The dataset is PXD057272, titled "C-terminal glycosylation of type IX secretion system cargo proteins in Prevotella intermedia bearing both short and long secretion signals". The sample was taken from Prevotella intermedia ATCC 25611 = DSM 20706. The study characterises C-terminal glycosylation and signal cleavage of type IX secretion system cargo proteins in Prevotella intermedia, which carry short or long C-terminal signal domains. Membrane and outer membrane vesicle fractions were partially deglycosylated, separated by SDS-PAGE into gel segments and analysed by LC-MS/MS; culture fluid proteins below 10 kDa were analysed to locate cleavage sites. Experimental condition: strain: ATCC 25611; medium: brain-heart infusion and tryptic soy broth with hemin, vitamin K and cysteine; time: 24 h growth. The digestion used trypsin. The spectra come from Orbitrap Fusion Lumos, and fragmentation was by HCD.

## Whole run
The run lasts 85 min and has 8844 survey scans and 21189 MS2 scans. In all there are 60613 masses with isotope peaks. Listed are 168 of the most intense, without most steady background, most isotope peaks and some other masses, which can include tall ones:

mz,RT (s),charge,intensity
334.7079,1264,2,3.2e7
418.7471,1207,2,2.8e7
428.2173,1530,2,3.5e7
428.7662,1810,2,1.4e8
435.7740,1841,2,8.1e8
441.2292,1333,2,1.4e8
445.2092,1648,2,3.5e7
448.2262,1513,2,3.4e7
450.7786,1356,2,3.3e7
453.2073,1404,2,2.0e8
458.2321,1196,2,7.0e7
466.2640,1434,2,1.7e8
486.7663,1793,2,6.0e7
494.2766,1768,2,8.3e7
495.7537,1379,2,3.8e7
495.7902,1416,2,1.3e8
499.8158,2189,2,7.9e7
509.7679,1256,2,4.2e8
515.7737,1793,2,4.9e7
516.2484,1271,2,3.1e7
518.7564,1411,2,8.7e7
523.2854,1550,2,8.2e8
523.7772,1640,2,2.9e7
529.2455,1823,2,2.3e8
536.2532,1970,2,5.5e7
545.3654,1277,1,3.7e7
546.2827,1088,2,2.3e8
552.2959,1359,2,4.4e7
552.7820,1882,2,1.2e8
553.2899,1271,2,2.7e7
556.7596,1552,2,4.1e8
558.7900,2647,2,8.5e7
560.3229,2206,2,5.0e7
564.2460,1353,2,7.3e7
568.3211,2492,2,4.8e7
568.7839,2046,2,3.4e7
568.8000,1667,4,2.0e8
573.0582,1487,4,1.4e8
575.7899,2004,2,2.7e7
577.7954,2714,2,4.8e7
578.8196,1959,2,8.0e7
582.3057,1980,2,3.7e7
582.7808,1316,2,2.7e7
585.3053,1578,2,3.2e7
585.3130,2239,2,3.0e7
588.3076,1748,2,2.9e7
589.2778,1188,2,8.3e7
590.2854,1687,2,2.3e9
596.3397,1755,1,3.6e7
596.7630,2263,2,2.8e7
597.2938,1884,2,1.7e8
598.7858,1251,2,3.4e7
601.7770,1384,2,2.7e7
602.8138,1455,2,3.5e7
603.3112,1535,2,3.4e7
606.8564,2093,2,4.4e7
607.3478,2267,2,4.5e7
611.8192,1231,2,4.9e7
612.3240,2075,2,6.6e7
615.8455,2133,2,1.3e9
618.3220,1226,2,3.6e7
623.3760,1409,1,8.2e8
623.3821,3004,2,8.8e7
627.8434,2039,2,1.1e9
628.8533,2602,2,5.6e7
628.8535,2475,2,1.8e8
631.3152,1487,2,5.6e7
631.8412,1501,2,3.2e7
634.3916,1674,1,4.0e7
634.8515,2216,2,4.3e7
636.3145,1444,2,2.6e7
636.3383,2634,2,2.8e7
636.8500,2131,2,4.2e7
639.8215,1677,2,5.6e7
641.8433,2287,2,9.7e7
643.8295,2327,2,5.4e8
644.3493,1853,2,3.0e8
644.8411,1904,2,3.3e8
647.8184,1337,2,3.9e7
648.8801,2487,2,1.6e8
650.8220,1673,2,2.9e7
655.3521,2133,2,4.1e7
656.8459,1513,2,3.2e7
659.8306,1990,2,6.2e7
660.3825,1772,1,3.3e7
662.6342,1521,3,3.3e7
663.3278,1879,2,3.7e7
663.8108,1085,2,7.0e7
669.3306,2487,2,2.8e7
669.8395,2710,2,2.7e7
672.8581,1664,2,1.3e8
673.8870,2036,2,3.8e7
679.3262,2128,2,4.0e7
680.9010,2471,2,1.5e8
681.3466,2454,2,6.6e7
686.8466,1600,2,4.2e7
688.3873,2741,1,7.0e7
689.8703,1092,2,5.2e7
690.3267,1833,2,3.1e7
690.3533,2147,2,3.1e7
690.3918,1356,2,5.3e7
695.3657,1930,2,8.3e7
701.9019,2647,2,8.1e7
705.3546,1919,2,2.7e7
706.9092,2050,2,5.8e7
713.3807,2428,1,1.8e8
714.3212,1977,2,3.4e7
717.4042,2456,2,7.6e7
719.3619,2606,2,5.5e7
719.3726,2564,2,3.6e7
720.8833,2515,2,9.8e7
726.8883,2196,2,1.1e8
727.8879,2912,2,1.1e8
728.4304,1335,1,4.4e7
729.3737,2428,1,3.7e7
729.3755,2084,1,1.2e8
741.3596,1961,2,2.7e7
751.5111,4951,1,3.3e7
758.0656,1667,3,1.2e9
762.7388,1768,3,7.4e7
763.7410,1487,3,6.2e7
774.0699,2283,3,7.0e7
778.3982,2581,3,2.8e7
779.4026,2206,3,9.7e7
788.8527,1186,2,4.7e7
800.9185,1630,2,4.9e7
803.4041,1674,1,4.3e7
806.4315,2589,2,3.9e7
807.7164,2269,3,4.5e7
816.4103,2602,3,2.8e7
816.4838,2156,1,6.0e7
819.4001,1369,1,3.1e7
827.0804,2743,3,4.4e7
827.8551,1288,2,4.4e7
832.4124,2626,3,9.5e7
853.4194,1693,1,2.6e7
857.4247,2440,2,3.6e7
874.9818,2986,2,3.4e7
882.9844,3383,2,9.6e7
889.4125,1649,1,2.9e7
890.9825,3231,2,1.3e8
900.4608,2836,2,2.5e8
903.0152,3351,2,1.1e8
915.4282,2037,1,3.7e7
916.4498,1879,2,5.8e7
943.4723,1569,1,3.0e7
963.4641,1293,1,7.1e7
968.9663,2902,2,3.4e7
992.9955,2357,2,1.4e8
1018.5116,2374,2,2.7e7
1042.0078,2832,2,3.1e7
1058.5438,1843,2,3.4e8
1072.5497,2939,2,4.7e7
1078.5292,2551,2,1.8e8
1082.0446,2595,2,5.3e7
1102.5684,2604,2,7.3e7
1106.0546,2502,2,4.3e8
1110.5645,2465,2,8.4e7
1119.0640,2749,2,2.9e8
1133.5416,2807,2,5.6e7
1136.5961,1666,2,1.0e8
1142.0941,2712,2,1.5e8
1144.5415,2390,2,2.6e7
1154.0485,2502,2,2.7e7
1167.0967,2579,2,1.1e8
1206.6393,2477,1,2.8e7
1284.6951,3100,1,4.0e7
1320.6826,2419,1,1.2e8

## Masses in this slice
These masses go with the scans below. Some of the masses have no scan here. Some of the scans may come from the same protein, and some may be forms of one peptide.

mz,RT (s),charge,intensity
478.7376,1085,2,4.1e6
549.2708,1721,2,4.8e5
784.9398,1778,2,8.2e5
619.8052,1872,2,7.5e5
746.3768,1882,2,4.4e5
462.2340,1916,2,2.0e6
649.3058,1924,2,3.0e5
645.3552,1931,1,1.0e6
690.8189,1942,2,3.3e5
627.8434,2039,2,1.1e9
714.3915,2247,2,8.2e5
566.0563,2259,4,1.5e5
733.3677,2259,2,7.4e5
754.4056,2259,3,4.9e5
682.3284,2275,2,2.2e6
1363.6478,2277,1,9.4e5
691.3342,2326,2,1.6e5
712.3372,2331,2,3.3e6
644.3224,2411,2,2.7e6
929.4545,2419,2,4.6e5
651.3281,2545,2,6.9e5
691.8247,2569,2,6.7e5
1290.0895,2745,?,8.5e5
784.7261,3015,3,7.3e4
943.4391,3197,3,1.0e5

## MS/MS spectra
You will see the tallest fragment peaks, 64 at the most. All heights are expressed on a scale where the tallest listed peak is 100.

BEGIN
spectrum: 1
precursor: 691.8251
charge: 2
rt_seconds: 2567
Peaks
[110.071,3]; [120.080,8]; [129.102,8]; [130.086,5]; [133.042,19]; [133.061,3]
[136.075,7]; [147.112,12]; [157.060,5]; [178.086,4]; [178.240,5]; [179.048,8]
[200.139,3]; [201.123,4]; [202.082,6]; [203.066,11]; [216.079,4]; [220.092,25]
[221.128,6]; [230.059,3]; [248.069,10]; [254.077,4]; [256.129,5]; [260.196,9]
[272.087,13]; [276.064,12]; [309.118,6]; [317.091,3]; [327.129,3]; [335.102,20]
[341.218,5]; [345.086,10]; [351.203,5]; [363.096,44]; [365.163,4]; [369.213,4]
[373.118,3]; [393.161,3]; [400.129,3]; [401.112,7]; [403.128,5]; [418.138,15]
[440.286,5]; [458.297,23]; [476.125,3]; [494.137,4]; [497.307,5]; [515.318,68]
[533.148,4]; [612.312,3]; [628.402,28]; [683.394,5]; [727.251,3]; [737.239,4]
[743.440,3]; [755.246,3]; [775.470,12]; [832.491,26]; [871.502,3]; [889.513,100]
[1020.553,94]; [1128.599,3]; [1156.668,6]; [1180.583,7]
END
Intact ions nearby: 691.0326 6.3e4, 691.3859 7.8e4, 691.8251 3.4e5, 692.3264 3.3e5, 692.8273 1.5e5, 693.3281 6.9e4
Peak identities: imm. F at 120.080, y1-H2O at 129.102, y1-NH3 at 130.086, imm. C(cam) at 133.042, y1 at 147.112, b2 at 203.066, N[Deamidated]C[Carbamidomethyl]-CO internal at 248.069, GPT internal at 256.129, y2 at 260.196, N[Deamidated]C[Carbamidomethyl] internal at 276.064, a3 at 335.102, b3-H2O at 345.086, b3 at 363.096, IGPT internal at 369.213, MGGF internal at 393.161, y4-H2O at 440.286, y4 at 458.297, b4-H2O at 476.125, b4 at 494.137, y5-H2O at 497.307, y5 at 515.318, b5-H2O at 533.148, y6 at 628.402, a7 at 727.251, b7-H2O at 737.239, b7 at 755.246, y7 at 775.470, y8 at 832.491, y9-H2O at 871.502, y9 at 889.513, y10 at 1020.553, y11 at 1180.583
Peptide matches:
- SN[Deamidated]C[Carbamidomethyl]MGGFIGPTIK - 98%

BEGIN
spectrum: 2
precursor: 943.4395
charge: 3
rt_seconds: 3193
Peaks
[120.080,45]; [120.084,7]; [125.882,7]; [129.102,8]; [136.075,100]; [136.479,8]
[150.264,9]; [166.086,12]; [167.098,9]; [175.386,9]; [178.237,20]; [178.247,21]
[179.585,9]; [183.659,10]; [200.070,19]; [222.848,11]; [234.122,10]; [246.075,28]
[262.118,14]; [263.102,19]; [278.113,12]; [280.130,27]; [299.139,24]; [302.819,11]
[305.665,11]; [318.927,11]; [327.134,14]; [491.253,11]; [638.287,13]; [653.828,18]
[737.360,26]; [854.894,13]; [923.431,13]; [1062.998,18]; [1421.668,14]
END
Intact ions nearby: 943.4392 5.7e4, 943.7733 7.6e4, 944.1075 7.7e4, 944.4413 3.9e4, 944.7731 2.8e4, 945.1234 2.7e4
Peak identities: imm. F at 120.080, imm. Y at 136.075, y1 at 166.086, y2-H2O at 262.118, y2-NH3 at 263.102, YN internal at 278.113, y2 at 280.130, YY-CO internal at 299.139, YY internal at 327.134, b6 at 638.287, b12^2 at 653.828, b7 at 737.360, b8 at 923.431, b13 at 1421.668
Peptide matches:
- ADKDAHVWGVNLDGNNVNFGVYYNF - 90%

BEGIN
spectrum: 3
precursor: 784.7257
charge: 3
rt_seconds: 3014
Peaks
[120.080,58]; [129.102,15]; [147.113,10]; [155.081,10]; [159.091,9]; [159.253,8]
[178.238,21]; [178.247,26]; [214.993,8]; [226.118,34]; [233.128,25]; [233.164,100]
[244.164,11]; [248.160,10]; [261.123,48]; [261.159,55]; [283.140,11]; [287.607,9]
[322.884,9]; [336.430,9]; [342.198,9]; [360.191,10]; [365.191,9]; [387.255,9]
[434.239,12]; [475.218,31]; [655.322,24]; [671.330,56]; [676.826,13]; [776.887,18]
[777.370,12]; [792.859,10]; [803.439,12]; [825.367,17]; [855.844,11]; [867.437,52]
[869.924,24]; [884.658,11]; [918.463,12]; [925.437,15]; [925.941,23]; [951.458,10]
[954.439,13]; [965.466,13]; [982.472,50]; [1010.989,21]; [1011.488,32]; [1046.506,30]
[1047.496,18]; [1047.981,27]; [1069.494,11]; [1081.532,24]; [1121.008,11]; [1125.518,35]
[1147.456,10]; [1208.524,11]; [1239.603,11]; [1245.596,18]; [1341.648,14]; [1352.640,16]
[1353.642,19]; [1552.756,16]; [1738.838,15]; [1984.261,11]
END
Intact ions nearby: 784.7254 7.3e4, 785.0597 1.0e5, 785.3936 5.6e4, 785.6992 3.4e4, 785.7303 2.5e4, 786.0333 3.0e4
Peak identities: imm. F at 120.080, y1-H2O at 129.102, y1 at 147.113, GP internal at 155.081, imm. W at 159.091, PQ internal at 226.118, a2 at 233.164, y2 at 248.160, b2 at 261.159, GPQ internal at 283.140, y3 at 434.239, y11^2 at 676.826, y13^2 at 776.887, y14^2 at 869.924, y15-NH3^2 at 925.437, y15-NH3^2 iso1 at 925.941, b17-NH3^2 at 951.458, y16^2 at 982.472, y17^2 at 1010.989, y17^2 iso1 at 1011.488, y18^2 at 1046.506, y9 at 1125.518, y11 at 1352.640, y11 iso1 at 1353.642, y13 at 1552.756, y14 at 1738.838
Peptide matches:
- LFAGPQWSINIGDKDFEWTK - 99%

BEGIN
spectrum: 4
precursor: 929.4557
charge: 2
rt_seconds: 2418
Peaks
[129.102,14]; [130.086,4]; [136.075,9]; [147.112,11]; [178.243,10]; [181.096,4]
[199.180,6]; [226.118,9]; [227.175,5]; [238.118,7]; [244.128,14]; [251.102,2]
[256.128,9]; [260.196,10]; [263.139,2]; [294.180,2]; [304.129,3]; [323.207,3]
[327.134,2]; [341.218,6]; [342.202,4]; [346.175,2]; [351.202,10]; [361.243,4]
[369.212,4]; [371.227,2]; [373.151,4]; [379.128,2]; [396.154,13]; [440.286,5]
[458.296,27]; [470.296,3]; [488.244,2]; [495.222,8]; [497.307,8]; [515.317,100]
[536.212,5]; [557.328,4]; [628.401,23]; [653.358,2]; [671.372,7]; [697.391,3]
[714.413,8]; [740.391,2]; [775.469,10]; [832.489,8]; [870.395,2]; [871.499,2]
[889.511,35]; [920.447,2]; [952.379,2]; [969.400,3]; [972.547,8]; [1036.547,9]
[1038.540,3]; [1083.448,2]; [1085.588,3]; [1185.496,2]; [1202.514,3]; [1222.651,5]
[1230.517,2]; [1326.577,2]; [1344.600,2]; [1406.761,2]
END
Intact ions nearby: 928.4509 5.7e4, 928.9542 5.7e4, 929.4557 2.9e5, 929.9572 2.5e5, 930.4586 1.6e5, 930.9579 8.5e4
Against scan 1, this peptide measures about 475.26 Da heavier. Recurring here: that scan's y1, y2, y4, y5, y6, y7, y8 and y9. Shifted by that mass: scan 1's b4 to 969.400 (b8 here), b7 to 1230.517 (b11 here).
Peak identities: y1-H2O at 129.102, y1-NH3 at 130.086, y1 at 147.112, a2 at 199.180, b2 at 227.175, GPT-H2O internal at 238.118, DK internal at 244.128, GPT internal at 256.128, y2 at 260.196, b3 at 342.202, y3 at 361.243, IGPT internal at 369.212, y4-H2O at 440.286, y4 at 458.296, b4 at 470.296, y5-H2O at 497.307, y5 at 515.317, b5 at 557.328, y6 at 628.401, b6-H2O at 653.358, b6 at 671.372, y7 at 775.469, y8 at 832.489, y9-H2O at 871.499, y9 at 889.511, p-H2O^2 at 920.447, b8-NH3 at 952.379, b8 at 969.400, y10-CH4SO at 972.547, y10 at 1036.547, b10 at 1083.448, a11 at 1202.514, b11 at 1230.517, b12-NH3 at 1326.577
Peptide matches:
- LLDKSNC[Trioxidation]M[Oxidation]GGFIGPTIK - 90%

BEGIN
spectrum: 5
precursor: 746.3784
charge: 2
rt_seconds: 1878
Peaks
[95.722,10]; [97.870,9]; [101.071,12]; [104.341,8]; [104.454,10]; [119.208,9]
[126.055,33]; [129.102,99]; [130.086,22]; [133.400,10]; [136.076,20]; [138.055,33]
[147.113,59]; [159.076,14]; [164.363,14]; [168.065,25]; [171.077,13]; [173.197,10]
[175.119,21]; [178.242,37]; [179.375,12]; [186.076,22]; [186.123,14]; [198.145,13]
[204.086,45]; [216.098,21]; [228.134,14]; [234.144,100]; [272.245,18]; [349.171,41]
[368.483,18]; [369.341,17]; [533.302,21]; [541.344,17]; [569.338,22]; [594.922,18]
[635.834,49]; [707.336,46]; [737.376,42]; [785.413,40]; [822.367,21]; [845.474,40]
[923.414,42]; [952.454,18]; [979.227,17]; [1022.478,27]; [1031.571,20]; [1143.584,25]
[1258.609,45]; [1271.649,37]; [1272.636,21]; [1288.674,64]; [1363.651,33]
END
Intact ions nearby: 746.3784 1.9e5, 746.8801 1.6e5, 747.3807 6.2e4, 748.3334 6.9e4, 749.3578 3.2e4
Peak identities: y1-H2O at 129.102, y1-NH3 at 130.086, y1 at 147.113, b2 at 186.123, GGL internal at 228.134, y2 at 234.144, y3 at 349.171, a6 at 541.344, b6 at 569.338, y6 at 707.336, p-H2O^2 at 737.376, b8 at 785.413, y7 at 822.367, y8 at 923.414, y9 at 1022.478, b11 at 1143.584, b12 at 1258.609, y13 at 1363.651
Peptide matches:
- KGGLNVTDMNLDSK - 99%

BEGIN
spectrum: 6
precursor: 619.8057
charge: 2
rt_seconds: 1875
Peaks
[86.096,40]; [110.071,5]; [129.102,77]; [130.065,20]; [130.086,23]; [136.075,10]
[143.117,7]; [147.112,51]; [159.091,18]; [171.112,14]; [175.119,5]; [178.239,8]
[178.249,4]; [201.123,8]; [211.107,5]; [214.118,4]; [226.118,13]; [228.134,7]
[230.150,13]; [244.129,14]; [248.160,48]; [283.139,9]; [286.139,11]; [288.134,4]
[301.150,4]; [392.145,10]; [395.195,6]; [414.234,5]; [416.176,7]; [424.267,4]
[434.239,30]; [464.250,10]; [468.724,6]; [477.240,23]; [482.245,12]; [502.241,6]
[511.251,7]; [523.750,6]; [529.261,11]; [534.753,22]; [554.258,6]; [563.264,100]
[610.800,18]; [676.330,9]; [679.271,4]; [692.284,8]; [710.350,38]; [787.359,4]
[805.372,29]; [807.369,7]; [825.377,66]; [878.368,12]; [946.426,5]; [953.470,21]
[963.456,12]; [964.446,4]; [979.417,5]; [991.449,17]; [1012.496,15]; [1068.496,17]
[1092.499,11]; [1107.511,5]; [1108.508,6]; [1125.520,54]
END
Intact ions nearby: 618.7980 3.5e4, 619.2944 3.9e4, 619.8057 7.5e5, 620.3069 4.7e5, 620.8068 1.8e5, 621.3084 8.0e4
Compared with scan 3, the neutral mass is about 1113.56 Da lighter. Shared peaks include scan 3's y1, y2, y3 and y9.
Peak identities: imm. L/I at 86.096, y1-H2O at 129.102, y1-NH3 at 130.086, a2 at 143.117, y1 at 147.112, imm. W at 159.091, b2 at 171.112, y2-H2O at 230.150, DK internal at 244.129, y2 at 248.160, b3 at 286.139, WT internal at 288.134, GDK internal at 301.150, DFE internal at 392.145, b4 at 414.234, GDKD internal at 416.176, y3 at 434.239, y7-NH3^2 at 468.724, y7^2 at 477.240, b5-H2O at 511.251, b5 at 529.261, y8^2 at 534.753, y9-H2O^2 at 554.258, y9^2 at 563.264, p-H2O^2 at 610.800, b6 at 676.330, y5 at 710.350, b7-H2O at 787.359, b7 at 805.372, y6-H2O at 807.369, y6 at 825.377, y7 at 953.470, a8 at 963.456, b8 at 991.449, y8 at 1068.496, b9 at 1092.499, y9-H2O at 1107.511, y9-H2O iso1 at 1108.508, y9 at 1125.520
Peptide matches:
- IGDKDFEWTK - 99%

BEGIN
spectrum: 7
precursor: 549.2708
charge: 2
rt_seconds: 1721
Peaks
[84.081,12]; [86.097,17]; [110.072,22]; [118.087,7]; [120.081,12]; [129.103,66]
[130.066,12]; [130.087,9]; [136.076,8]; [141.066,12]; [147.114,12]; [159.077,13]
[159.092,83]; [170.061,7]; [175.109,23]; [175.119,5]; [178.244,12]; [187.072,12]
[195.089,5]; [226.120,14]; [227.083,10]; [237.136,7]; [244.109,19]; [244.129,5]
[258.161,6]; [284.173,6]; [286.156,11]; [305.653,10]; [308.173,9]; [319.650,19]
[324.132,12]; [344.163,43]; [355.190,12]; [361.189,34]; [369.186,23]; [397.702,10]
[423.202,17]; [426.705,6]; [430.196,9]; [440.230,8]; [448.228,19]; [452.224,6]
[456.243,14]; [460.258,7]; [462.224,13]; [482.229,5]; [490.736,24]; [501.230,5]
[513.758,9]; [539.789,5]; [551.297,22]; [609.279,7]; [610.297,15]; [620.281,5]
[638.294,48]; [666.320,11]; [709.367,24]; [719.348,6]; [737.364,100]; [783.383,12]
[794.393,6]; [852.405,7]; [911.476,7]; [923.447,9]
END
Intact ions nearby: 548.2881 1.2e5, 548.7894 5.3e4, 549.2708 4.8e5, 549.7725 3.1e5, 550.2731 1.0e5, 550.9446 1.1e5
Relative to scan 2, the neutral mass is about 1730.77 Da lighter. Recurring here: that scan's b6, b7 and b8.
Peak identities: imm. K-NH3 at 84.081, imm. H at 110.072, y1 at 118.087, a2 at 159.077, imm. W at 159.092, y2 at 175.109, b2 at 187.072, HV internal at 237.136, WG internal at 244.109, DK internal at 244.129, VW-CO internal at 258.161, VW internal at 286.156, AHV internal at 308.173, b6^2 at 319.650, DAH internal at 324.132, y3 at 361.189, b7^2 at 369.186, DAHV internal at 423.202, b4 at 430.196, y8^2 at 456.243, y4 at 460.258, b8^2 at 462.224, b9^2 at 490.736, b5 at 501.230, y9^2 at 513.758, a6 at 610.297, b6-H2O at 620.281, b6 at 638.294, a7 at 709.367, b7-H2O at 719.348, b7 at 737.364, y7 at 783.383, y8 at 911.476, b8 at 923.447
Peptide matches:
- ADKDAHVWGV - 99%

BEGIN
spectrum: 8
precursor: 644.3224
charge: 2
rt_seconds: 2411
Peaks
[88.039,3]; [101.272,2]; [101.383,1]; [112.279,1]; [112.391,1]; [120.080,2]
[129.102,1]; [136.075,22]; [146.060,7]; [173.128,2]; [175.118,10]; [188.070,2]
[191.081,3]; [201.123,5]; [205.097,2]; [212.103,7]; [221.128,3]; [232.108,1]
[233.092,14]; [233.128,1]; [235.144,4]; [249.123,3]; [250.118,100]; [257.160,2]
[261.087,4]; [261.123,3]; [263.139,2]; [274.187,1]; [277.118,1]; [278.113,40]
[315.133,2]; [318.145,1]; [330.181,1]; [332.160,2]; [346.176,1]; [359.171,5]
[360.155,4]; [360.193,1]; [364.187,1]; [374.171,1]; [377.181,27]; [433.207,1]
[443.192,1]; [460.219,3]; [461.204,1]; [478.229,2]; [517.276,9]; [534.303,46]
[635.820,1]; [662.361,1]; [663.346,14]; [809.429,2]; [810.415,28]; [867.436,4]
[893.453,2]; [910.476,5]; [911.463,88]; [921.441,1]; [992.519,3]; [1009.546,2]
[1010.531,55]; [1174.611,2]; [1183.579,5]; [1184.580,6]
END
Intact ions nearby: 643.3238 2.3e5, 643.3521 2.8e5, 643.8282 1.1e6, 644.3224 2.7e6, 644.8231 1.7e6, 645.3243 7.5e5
Peak identities: imm. F at 120.080, imm. Y at 136.075, VT-CO internal at 173.128, y1 at 175.118, VT internal at 201.123, TF-CO internal at 221.128, PY-CO internal at 233.128, YV-CO internal at 235.144, TF internal at 249.123, a2 at 250.118, y2-NH3 at 257.160, b2-NH3 at 261.087, PY internal at 261.123, YV internal at 263.139, y2 at 274.187, FE internal at 277.118, b2 at 278.113, YVT-H2O internal at 346.176, b3-H2O at 359.171, b3-NH3 at 360.155, PYV internal at 360.193, YVT internal at 364.187, FEP internal at 374.171, b3 at 377.181, b4-H2O at 460.219, b4-NH3 at 461.204, b4 at 478.229, y4-NH3 at 517.276, y4 at 534.303, y5 at 663.346, y6 at 810.415, y7-H2O at 893.453, y7 at 911.463, y8-H2O at 992.519, y8 at 1010.531
Peptide matches:
- NYVTFEPYVR - 99%

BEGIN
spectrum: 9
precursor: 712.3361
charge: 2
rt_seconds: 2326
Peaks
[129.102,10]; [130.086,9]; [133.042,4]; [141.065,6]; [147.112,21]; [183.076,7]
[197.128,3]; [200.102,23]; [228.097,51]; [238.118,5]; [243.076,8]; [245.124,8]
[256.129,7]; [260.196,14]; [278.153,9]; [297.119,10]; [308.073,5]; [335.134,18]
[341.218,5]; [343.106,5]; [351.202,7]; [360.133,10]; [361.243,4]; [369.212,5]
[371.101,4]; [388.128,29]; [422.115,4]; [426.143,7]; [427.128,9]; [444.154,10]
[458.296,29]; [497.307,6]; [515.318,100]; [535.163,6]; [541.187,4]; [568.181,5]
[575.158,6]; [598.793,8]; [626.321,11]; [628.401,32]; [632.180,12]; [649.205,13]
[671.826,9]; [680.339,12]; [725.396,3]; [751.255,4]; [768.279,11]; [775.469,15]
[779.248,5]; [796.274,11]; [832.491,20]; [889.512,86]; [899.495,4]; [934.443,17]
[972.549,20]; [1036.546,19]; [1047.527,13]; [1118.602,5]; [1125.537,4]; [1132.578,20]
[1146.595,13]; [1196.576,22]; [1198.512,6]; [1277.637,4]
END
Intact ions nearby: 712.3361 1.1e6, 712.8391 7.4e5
Against scan 1, the neutral mass is about 41.02 Da heavier. Recurring here: that scan's y1, y2, y4, y5, y6, y7, y8 and y9. Moved by the same mass: scan 1's b4 to 535.163, b7 to 796.274.
Peak identities: y1-H2O at 129.102, y1-NH3 at 130.086, imm. C(cam) at 133.042, y1 at 147.112, a2 at 200.102, b2 at 228.097, GPT-H2O internal at 238.118, GPT internal at 256.129, y2 at 260.196, C[Carbamidomethyl]M[Oxidation] internal at 308.073, a3 at 360.133, y3 at 361.243, IGPT internal at 369.212, b3-NH3 at 371.101, b3 at 388.128, NC[Carbamidomethyl]M[Oxidation] internal at 422.115, y4 at 458.296, y5-H2O at 497.307, y5 at 515.318, b4 at 535.163, b5-NH3 at 575.158, y11^2 at 598.793, y6 at 628.401, b6-NH3 at 632.180, b6 at 649.205, p-CH4SO^2 at 680.339, a7 at 768.279, y7 at 775.469, b7-NH3 at 779.248, b7 at 796.274, y8 at 832.491, y9 at 889.512, y10-CH4SO at 972.549, y10 at 1036.546, y11-CH4SO at 1132.578, y11 at 1196.576
Peptide matches:
- [Delta:H(2)C(2)]-SNC[Carbamidomethyl]M[Oxidation]GGFIGPTIK - 75%
- another sequence or form - 25%

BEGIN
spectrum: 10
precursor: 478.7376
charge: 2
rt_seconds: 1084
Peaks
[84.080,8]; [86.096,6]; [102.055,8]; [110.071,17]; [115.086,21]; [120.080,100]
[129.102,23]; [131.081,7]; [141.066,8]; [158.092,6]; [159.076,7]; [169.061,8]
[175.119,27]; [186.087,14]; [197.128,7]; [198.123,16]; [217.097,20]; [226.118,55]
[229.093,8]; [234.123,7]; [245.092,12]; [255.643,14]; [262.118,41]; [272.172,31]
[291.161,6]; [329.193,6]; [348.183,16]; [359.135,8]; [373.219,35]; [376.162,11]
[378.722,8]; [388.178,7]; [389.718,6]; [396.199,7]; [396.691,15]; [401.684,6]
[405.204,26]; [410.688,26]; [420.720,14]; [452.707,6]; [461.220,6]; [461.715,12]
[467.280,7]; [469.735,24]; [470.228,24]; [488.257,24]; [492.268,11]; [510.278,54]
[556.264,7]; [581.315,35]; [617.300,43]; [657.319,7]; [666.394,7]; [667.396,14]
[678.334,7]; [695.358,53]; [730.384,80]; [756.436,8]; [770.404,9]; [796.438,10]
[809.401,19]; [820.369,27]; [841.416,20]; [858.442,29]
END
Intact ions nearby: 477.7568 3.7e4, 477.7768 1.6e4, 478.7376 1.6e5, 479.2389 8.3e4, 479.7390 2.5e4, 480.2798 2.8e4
Peak identities: imm. H at 110.071, imm. F at 120.080, y1-NH3 at 158.092, y1 at 175.119, NA internal at 186.087, NN internal at 229.093, a2 at 234.123, b2-NH3 at 245.092, y4^2 at 255.643, b2 at 262.118, y2 at 272.172, y5^2 at 291.161, y6^2 at 348.183, b3-NH3 at 359.135, y3 at 373.219, b3 at 376.162, y7-H2O^2 at 396.199, y7-NH3^2 at 396.691, y7^2 at 405.204, p-H2O^2 at 469.735, p-NH3^2 at 470.228, y4-H2O at 492.268, y4 at 510.278, y5 at 581.315, y6-NH3 at 678.334, y6 at 695.358, y7 at 809.401
Peptide matches:
- FNNAHTPR - 99%

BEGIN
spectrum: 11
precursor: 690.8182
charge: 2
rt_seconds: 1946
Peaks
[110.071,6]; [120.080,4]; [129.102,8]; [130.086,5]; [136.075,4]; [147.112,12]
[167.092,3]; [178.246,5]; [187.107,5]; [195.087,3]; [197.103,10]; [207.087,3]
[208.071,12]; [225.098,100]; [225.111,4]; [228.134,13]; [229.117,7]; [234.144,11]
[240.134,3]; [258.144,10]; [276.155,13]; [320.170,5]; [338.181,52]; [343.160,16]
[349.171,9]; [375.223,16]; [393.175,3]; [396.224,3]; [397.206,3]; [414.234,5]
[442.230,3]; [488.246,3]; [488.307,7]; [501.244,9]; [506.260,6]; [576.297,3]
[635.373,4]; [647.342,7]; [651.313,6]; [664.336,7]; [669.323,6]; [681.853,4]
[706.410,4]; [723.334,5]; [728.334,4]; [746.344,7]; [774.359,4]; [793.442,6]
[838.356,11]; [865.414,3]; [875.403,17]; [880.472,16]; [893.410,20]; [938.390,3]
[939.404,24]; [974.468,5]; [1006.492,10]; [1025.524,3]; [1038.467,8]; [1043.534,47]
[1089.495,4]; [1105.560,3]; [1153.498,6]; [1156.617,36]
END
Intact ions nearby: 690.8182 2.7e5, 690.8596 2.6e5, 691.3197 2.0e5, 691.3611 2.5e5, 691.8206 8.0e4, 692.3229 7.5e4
Compared with scan 5, this peptide measures about 111.12 Da lighter. The peaks in common include that scan's y1, y2 and y3.
Peak identities: y1-H2O at 129.102, y1-NH3 at 130.086, y1 at 147.112, b3 at 228.134, y2 at 234.144, b4 at 343.160, y3 at 349.171, a5 at 414.234, b5 at 442.230, y5 at 576.297, y6 at 723.334, y7-CH4SO at 774.359, y7 at 838.356, y8-CH4SO at 875.403, y8 at 939.404, y9 at 1038.467, y10-CH4SO at 1089.495, y10 at 1153.498
Peptide matches:
- GGLN[Deamidated]VTDM[Oxidation]NLDSK - 99%

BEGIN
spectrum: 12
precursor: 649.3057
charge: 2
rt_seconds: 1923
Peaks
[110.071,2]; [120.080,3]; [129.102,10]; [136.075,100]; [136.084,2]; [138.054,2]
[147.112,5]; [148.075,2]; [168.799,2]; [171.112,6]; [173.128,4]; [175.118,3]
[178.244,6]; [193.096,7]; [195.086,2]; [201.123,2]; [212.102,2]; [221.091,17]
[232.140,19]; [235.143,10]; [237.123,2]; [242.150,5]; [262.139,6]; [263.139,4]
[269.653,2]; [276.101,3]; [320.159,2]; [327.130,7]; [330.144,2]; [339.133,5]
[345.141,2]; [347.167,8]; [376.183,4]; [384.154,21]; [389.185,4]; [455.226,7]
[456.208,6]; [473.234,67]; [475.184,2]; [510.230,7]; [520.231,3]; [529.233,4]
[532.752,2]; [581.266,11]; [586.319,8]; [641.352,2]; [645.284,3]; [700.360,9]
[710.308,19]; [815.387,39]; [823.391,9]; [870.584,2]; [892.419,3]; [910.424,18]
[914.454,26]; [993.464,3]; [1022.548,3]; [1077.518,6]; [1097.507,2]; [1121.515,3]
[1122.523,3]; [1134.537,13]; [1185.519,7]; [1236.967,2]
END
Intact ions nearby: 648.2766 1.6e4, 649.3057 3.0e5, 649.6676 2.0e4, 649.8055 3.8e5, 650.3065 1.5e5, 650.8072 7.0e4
Peak identities: y1-H2O at 129.102, imm. Y at 136.075, y1 at 147.112, a2 at 193.096, PN internal at 212.102, b2 at 221.091, YV-CO internal at 235.143, y2 at 262.139, YV internal at 263.139, GYV internal at 320.159, PND internal at 327.130, y3 at 376.183, b3 at 384.154, y4-H2O at 455.226, y4-NH3 at 456.208, y4 at 473.234, y5 at 586.319, y6 at 700.360, y7 at 815.387, y8 at 914.454, y9 at 1077.518, y10 at 1134.537
Peptide matches:
- YGYVDNLPNDK - 99%
Probable second peptide in the scan: IGAM[Oxidation]SLEAYDGR, charge 2, m/z 649.81; its peaks: b2 at 171.112, y1 at 175.118, y2 at 232.140, b3 at 242.150, y3 at 347.167, b4 at 389.185, y4 at 510.230, y5 at 581.266, y6 at 710.308, y7 at 823.391, y8 at 910.424, y11 at 1185.519

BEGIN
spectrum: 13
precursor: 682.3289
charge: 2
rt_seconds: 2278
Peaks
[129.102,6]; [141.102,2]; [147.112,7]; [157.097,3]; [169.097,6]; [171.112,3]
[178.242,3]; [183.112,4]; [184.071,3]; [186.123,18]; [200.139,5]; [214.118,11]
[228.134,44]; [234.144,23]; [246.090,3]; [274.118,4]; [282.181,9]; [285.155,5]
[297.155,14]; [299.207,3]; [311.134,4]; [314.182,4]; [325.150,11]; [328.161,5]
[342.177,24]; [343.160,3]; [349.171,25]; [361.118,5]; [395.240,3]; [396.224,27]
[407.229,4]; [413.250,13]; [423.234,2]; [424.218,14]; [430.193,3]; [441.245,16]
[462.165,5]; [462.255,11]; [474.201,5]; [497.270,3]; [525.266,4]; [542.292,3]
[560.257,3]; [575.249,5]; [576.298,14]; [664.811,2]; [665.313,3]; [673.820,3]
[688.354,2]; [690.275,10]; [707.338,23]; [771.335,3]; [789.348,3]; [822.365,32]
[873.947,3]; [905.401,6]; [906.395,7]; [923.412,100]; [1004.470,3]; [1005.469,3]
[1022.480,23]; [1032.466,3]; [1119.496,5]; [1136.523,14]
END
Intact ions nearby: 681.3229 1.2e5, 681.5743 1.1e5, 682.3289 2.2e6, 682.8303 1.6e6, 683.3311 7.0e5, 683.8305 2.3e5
Compared with scan 5, the neutral mass is about 128.10 Da lighter. Recurring here: scan 5's y1, y2, y3, y6, y7, y8 and y9. Shifted by that mass: that scan's b6 to 441.245 (b5 here).
Peak identities: y1-H2O at 129.102, y1 at 147.112, GL internal at 171.112, NV-CO internal at 186.123, a3 at 200.139, NV internal at 214.118, b3 at 228.134, y2 at 234.144, MN internal at 246.090, GLN internal at 285.155, a4 at 314.182, b4-NH3 at 325.150, b4 at 342.177, NLD internal at 343.160, y3 at 349.171, DMN internal at 361.118, a5 at 413.250, b5-H2O at 423.234, b5-NH3 at 424.218, NVTD internal at 430.193, b5 at 441.245, TDMN internal at 462.165, y4 at 462.255, DMNL internal at 474.201, b6-NH3 at 525.266, b6 at 542.292, y10-NH3^2 at 560.257, y5 at 576.298, p-NH3^2 at 673.820, y6 at 707.338, b8-NH3 at 771.335, y7 at 822.365, y8-H2O at 905.401, y8 at 923.412, y9-H2O at 1004.470, y9-H2O iso1 at 1005.469, y9 at 1022.480, y10-NH3 at 1119.496, y10 at 1136.523
Peptide matches:
- GGLNVTDMNLDSK - 99%

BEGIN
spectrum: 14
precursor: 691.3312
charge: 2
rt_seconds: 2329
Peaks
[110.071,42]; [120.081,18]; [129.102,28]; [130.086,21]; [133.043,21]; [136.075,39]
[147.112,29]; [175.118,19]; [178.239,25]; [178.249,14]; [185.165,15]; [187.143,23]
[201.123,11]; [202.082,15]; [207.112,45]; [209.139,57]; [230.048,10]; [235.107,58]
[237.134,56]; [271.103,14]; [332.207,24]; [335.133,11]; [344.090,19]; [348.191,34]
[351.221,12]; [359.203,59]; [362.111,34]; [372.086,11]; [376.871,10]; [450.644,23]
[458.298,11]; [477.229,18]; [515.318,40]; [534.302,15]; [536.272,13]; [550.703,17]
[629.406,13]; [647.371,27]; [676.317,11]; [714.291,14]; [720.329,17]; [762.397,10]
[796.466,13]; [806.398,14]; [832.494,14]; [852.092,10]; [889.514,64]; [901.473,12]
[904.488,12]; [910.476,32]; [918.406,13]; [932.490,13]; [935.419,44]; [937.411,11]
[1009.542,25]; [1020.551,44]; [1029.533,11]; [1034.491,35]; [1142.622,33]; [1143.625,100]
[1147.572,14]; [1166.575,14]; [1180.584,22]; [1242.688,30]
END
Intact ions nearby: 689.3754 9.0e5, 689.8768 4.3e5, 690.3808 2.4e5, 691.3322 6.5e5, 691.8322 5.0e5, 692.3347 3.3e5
Relative to scan 1, this peptide measures about 0.99 Da lighter. The peaks in common include scan 1's y1, y4, y5, y8, y9, y10 and y11. Shifted by that mass: that scan's b2 to 202.082, b3 to 362.111.
Peak identities: imm. F at 120.081, y1-H2O at 129.102, y1-NH3 at 130.086, imm. C(cam) at 133.043, y1 at 147.112, b2 at 202.082, b3 at 362.111, y4 at 458.298, y5 at 515.318, y8 at 832.494, y9 at 889.514, y10 at 1020.551, y11 at 1180.584
Peptide matches:
- SNC[Carbamidomethyl]MGGFIGPTIK - 99%

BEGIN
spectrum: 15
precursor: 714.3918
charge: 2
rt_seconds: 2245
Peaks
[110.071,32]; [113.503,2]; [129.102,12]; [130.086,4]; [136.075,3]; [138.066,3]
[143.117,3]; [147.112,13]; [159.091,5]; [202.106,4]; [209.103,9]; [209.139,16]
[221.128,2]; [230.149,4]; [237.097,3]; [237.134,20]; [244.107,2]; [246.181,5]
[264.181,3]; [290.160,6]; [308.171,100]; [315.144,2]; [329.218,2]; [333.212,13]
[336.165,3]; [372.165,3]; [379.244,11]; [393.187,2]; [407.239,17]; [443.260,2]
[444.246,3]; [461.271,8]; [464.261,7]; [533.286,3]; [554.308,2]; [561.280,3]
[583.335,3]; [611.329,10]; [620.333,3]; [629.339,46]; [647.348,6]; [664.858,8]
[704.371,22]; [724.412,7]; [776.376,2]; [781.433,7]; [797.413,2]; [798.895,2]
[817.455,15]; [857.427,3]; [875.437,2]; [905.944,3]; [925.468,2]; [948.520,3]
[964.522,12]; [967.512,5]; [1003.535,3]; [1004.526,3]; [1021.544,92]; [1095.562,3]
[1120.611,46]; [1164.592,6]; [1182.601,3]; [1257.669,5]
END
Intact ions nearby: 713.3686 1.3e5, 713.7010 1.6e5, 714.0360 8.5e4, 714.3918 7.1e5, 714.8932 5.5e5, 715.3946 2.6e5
Peak identities: imm. H at 110.071, y1-H2O at 129.102, y1-NH3 at 130.086, a2 at 143.117, y1 at 147.112, imm. W at 159.091, AH internal at 209.103, HV-CO internal at 209.139, HV internal at 237.134, GW internal at 244.107, y2 at 246.181, b3-H2O at 290.160, b3 at 308.171, WQ internal at 315.144, y3 at 333.212, GWQ internal at 372.165, a4 at 379.244, b4 at 407.239, y4-H2O at 443.260, y4-NH3 at 444.246, y4 at 461.271, b5 at 464.261, a6 at 583.335, b6 at 611.329, y11-H2O^2 at 620.333, y11^2 at 629.339, y5 at 647.348, y12^2 at 664.858, y6 at 704.371, b7 at 724.412, b8 at 781.433, y7 at 817.455, y8 at 964.522, b9 at 967.512, y9-H2O at 1003.535, y9-NH3 at 1004.526, y9 at 1021.544, b10 at 1095.562, y10 at 1120.611, b11-H2O at 1164.592, b11 at 1182.601, y11 at 1257.669
Peptide matches:
- VAHVGFLGWQSVK - 99%

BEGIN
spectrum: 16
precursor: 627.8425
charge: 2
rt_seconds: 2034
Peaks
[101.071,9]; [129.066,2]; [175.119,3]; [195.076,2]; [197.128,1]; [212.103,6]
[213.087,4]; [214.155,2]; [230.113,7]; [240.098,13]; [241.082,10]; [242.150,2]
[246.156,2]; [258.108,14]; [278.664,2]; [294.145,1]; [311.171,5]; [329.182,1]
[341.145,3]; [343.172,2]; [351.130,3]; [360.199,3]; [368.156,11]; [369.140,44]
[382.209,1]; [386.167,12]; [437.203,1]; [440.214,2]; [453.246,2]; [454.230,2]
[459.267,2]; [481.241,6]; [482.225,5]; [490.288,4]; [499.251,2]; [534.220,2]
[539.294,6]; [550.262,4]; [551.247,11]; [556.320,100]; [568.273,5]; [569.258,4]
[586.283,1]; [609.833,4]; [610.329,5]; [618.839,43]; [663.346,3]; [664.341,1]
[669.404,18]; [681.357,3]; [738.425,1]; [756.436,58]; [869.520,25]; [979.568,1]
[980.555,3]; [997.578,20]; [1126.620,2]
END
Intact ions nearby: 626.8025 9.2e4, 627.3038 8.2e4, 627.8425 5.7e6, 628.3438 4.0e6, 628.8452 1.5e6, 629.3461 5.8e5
Peak identities: a1 at 101.071, y1 at 175.119, PV internal at 197.128, QL-CO internal at 214.155, a2 at 230.113, b2-H2O at 240.098, b2-NH3 at 241.082, QL internal at 242.150, y2 at 246.156, b2 at 258.108, y5^2 at 278.664, PVN internal at 311.171, QLS internal at 329.182, y3-NH3 at 343.172, y3 at 360.199, b3-H2O at 368.156, b3-NH3 at 369.140, PVNA internal at 382.209, b3 at 386.167, y4 at 459.267, b4-H2O at 481.241, b4-NH3 at 482.225, y9-H2O^2 at 490.288, b4 at 499.251, y5-NH3 at 539.294, y5 at 556.320, b5-H2O at 568.273, b5-NH3 at 569.258, b5 at 586.283, p-H2O^2 at 618.839, y6 at 669.404, b6-H2O at 681.357, y7-H2O at 738.425, y7 at 756.436, y8 at 869.520, y9-H2O at 979.568, y9-NH3 at 980.555, y9 at 997.578, y10 at 1126.620
Peptide matches:
- QEQLSIPVNAR - 70%
- QEQISIPVNAR - 30%
Leucine and isoleucine cannot be told apart here.

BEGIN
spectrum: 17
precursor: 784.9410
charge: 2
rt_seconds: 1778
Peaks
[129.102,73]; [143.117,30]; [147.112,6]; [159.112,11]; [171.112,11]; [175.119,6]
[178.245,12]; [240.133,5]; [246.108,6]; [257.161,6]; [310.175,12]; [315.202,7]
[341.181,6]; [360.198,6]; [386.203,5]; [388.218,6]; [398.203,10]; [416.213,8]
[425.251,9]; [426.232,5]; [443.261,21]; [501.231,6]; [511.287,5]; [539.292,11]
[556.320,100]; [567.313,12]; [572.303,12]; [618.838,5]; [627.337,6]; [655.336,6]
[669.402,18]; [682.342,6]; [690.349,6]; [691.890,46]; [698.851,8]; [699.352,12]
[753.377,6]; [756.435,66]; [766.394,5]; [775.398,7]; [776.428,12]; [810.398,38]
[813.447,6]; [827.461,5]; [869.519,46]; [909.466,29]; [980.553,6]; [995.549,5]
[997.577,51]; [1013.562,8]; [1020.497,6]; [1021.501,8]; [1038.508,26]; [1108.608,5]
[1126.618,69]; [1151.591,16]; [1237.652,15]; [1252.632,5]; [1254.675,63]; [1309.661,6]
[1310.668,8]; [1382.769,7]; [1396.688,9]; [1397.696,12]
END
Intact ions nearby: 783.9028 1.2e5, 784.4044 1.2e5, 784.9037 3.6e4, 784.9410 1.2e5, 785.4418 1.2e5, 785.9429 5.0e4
Peak identities: a2 at 159.112, y1 at 175.119, KQ internal at 257.161, b3 at 315.202, y3 at 360.198, KQE internal at 386.203, b4-H2O at 425.251, b4-NH3 at 426.232, b4 at 443.261, y5-NH3 at 539.292, y5 at 556.320, b5 at 572.303, y11-H2O^2 at 618.838, y6 at 669.402, y12^2 at 691.890, y7 at 756.435, p-NH3^2 at 776.428, b7 at 813.447, y8 at 869.519, y9-NH3 at 980.553, b9-H2O at 995.549, y9 at 997.577, b9 at 1013.562, y10-H2O at 1108.608, y10 at 1126.618, y11-NH3 at 1237.652, y11 at 1254.675, y12 at 1382.769
Peptide matches:
- SVKQEQLSIPVNAR - 70%
- SVKQEQISIPVNAR - 30%
Leucine and isoleucine cannot be told apart here.

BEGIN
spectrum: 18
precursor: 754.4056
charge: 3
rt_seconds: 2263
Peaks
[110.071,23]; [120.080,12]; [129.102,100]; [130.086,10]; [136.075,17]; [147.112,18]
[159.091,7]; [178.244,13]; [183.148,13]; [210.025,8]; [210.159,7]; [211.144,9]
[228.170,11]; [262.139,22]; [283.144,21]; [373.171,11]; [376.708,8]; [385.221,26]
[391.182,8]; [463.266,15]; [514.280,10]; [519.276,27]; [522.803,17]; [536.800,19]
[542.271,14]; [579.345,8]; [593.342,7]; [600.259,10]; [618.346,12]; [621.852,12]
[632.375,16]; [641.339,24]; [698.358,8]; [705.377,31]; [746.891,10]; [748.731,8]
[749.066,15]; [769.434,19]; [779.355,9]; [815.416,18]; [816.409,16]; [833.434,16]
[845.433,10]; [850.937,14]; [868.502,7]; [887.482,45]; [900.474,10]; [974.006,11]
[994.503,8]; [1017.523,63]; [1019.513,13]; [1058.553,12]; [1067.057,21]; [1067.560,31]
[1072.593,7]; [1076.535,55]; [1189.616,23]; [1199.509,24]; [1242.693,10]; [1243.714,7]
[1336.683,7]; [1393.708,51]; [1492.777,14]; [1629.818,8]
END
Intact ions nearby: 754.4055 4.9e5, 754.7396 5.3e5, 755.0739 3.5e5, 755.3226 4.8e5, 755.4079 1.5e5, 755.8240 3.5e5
Peak identities: imm. H at 110.071, imm. F at 120.080, y1-H2O at 129.102, y1-NH3 at 130.086, y1 at 147.112, imm. W at 159.091, b2-H2O at 210.159, b2-NH3 at 211.144, b2 at 228.170, y2 at 262.139, y3-H2O at 373.171, b7-NH3^2 at 376.708, b7^2 at 385.221, y3 at 391.182, b9^2 at 463.266, y4 at 519.276, b10^2 at 536.800, b11^2 at 593.342, y5 at 618.346, b12^2 at 621.852, b6 at 632.375, y6 at 705.377, y13^2 at 746.891, p-NH3^3 at 748.731, p-NH3^3 iso1 at 749.066, b7 at 769.434, y14^2 at 815.416, y7-NH3 at 816.409, y7 at 833.434, y15^2 at 850.937, b8 at 868.502, y16^2 at 900.474, y17^2 at 974.006, y18^2 at 1017.523, y8 at 1019.513, y19-NH3^2 at 1058.553, y19^2 at 1067.057, y19^2 iso1 at 1067.560, b10 at 1072.593, y9 at 1076.535, y10 at 1189.616, b12 at 1242.693, y11 at 1336.683, y12 at 1393.708, y13 at 1492.777
Peptide matches:
- KVSFVAHVGFLGWQSVKEDK - 99%

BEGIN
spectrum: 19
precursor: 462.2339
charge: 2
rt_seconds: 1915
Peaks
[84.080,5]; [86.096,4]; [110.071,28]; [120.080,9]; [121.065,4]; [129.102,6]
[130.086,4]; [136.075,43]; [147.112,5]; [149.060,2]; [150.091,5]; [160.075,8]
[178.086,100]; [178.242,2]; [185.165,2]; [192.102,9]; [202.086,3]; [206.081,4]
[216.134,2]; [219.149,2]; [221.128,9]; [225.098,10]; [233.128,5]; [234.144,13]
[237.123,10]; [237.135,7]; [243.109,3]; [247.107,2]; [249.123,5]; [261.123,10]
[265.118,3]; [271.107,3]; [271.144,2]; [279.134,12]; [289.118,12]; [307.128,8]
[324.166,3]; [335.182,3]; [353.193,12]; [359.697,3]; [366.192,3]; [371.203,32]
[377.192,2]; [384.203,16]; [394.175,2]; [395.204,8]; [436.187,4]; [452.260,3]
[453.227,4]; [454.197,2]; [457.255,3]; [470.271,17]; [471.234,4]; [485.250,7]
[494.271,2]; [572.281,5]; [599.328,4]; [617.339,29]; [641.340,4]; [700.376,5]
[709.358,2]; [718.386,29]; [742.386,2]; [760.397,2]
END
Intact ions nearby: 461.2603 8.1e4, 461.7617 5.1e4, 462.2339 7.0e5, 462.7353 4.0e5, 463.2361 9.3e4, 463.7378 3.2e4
Peak identities: imm. K-NH3 at 84.080, imm. H at 110.071, imm. F at 120.080, y1-H2O at 129.102, y1-NH3 at 130.086, imm. Y at 136.075, y1 at 147.112, a1 at 178.086, b1 at 206.081, y2-H2O at 216.134, TF-CO internal at 221.128, HS internal at 225.098, y2 at 234.144, VH internal at 237.135, TF internal at 249.123, a2 at 279.134, b2-H2O at 289.118, b2 at 307.128, VHS internal at 324.166, y3-H2O at 353.193, y6^2 at 359.697, y3 at 371.203, FVH internal at 384.203, b3-H2O at 436.187, y4-H2O at 452.260, p-H2O^2 at 453.227, b3 at 454.197, y4 at 470.271, FVHS internal at 471.234, TFVH internal at 485.250, y5-H2O at 599.328, y5 at 617.339, y6-H2O at 700.376, y6 at 718.386
Peptide matches:
- [Acetyl]-YTFVHSK - 85%
- another sequence or form - 15%

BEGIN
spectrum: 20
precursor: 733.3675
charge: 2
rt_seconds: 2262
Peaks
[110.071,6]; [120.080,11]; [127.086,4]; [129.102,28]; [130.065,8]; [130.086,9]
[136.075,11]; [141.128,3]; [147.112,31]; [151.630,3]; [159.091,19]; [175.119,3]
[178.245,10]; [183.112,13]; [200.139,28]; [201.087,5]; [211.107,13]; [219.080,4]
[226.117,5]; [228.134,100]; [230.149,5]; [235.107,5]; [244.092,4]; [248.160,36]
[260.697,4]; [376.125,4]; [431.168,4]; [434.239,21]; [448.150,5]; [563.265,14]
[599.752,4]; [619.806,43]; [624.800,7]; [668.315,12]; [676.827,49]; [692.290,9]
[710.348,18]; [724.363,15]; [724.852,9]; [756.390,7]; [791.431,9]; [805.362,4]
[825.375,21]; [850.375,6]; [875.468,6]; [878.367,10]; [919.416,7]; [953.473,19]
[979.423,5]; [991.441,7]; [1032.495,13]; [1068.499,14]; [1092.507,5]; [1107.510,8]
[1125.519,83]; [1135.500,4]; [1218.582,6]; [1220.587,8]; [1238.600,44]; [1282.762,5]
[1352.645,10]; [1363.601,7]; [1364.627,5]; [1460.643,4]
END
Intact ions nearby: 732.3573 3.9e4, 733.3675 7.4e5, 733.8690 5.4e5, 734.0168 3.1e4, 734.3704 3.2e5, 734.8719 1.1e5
Against scan 6, this peptide measures about 227.12 Da heavier. The peaks in common include scan 6's y2, y3, y5, y6, y7, y8, y9 and y9^2. Shifted by that mass: scan 6's b5 to 756.390 (b7 here), b7 to 1032.495 (b9 here), b8 to 1218.582 (b10 here).
Peak identities: imm. F at 120.080, y1-H2O at 129.102, y1-NH3 at 130.086, y1 at 147.112, imm. W at 159.091, a2 at 200.139, b2-NH3 at 211.107, b2 at 228.134, y2-H2O at 230.149, y2 at 248.160, y3 at 434.239, y9^2 at 563.265, y10^2 at 619.806, y11-NH3^2 at 668.315, y11^2 at 676.827, y5 at 710.348, p-H2O^2 at 724.363, p-NH3^2 at 724.852, b7 at 756.390, y6 at 825.375, y7 at 953.473, b9 at 1032.495, y8 at 1068.499, y9-H2O at 1107.510, y9 at 1125.519, b10 at 1218.582, y10-H2O at 1220.587, y10 at 1238.600, y11 at 1352.645
Peptide matches:
- INIGDKDFEWTK - 99%

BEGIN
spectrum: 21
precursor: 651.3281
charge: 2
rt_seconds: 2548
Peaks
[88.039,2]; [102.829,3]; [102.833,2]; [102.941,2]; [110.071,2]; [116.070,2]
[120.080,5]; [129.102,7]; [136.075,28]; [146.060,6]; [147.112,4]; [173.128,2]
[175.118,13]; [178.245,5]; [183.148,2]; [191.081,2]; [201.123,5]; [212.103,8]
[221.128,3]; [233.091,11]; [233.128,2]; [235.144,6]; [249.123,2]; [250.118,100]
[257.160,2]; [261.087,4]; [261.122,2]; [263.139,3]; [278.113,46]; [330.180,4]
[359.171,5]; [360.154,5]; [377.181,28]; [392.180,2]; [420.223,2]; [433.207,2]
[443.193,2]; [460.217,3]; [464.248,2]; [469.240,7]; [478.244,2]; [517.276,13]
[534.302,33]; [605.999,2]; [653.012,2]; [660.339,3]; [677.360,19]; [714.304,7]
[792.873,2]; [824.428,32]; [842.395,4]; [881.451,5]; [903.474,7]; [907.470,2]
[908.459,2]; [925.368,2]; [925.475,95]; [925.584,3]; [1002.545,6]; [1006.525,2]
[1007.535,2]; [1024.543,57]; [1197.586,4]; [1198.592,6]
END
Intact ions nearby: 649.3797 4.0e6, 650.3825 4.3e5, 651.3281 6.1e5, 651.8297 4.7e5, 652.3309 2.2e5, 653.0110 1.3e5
Relative to scan 8, this peptide measures about 14.01 Da heavier. Shared peaks include that scan's b2, b3, y1 and y4. Moved by the same mass: scan 8's y5 to 677.360, y6 to 824.428, y7 to 925.475, y8 to 1024.543.
Peak identities: imm. F at 120.080, imm. Y at 136.075, VT-CO internal at 173.128, y1 at 175.118, VT internal at 201.123, TF-CO internal at 221.128, PY-CO internal at 233.128, YV-CO internal at 235.144, TF internal at 249.123, a2 at 250.118, y2-NH3 at 257.160, b2-NH3 at 261.087, PY internal at 261.122, YV internal at 263.139, b2 at 278.113, y5-H2O^2 at 330.180, b3-H2O at 359.171, b3-NH3 at 360.154, b3 at 377.181, TFE[Methyl] internal at 392.180, y3-NH3 at 420.223, b4-H2O at 460.217, y4-NH3 at 517.276, y4 at 534.302, y5-NH3 at 660.339, y5 at 677.360, y6 at 824.428, y7-H2O at 907.470, y7 at 925.475, y8-H2O at 1006.525, y8-H2O iso1 at 1007.535, y8 at 1024.543
Peptide matches:
- NYVTFE[Methyl]PYVR - 90%

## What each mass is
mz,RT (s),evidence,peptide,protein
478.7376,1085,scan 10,FNNAHTPR,a variant or close relative of Outer membrane protein beta-barrel domain-containing protein (A0A2G9IDX4)
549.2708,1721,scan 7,ADKDAHVWGV,Outer membrane protein beta-barrel domain-containing protein (A0A2G9IDX4)
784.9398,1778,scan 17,SVKQEQLSIPVNAR (I or L uncertain),Uncharacterized protein (A0A2D3M3Q3)
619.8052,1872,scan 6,IGDKDFEWTK,Uncharacterized protein (A0A2D3M3Q3)
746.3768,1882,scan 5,KGGLNVTDMNLDSK,Uncharacterized protein (A0A2D3M3Q3)
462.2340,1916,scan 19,[Acetyl]-YTFVHSK,a variant or close relative of Outer membrane protein beta-barrel domain-containing protein (A0A2G9IDX4)
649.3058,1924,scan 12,YGYVDNLPNDK,PKD domain-containing protein (A0A2M8M7N6)
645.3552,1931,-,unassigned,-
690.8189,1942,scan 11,GGLN[Deamidated]VTDM[Oxidation]NLDSK,Uncharacterized protein (A0A2D3M3Q3)
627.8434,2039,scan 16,QEQLSIPVNAR (I or L uncertain),Uncharacterized protein (A0A2D3M3Q3)
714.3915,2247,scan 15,VAHVGFLGWQSVK,Outer membrane protein beta-barrel domain-containing protein (A0A2G9IDX4)
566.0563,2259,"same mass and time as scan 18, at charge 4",KVSFVAHVGFLGWQSVKEDK,Outer membrane protein beta-barrel domain-containing protein (A0A2G9IDX4)
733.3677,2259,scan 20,INIGDKDFEWTK,Uncharacterized protein (A0A2D3M3Q3)
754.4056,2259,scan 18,KVSFVAHVGFLGWQSVKEDK,Outer membrane protein beta-barrel domain-containing protein (A0A2G9IDX4)
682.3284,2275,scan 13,GGLNVTDMNLDSK,Uncharacterized protein (A0A2D3M3Q3)
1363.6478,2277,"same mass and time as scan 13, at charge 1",GGLNVTDMNLDSK,Uncharacterized protein (A0A2D3M3Q3)
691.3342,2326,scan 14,SNC[Carbamidomethyl]MGGFIGPTIK,Uncharacterized protein (A0A2D3M3Q3)
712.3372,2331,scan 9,[Delta:H(2)C(2)]-SNC[Carbamidomethyl]M[Oxidation]GGFIGPTIK (uncertain),"Uncharacterized protein (A0A2D3M3Q3), if the peptide is right"
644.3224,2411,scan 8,NYVTFEPYVR,Outer membrane protein beta-barrel domain-containing protein (A0A2G9IDX4)
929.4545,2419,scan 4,LLDKSNC[Trioxidation]M[Oxidation]GGFIGPTIK,Uncharacterized protein (A0A2D3M3Q3)
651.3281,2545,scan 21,NYVTFE[Methyl]PYVR,Outer membrane protein beta-barrel domain-containing protein (A0A2G9IDX4)
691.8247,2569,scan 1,SN[Deamidated]C[Carbamidomethyl]MGGFIGPTIK,Uncharacterized protein (A0A2D3M3Q3)
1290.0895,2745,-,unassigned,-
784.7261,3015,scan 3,LFAGPQWSINIGDKDFEWTK,Uncharacterized protein (A0A2D3M3Q3)
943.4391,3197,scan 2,ADKDAHVWGVNLDGNNVNFGVYYNF,Outer membrane protein beta-barrel domain-containing protein (A0A2G9IDX4)

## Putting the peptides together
- Scans 1, 3, 4, 5, 6, 11, 13, 14, 16, 17 and 20: 9 peptides of Uncharacterized protein (CTM62_04450, A0A2D3M3Q3). These scans cover residues 30-60, 92-105 and 118-137 of its 206 residues. Scan 9 may belong here too.
- Scans 2, 7, 8, 10, 15, 18, 19 and 21: 7 peptides of Outer membrane protein beta-barrel domain-containing protein (CUC04_00120, A0A2G9IDX4) or of its close relatives.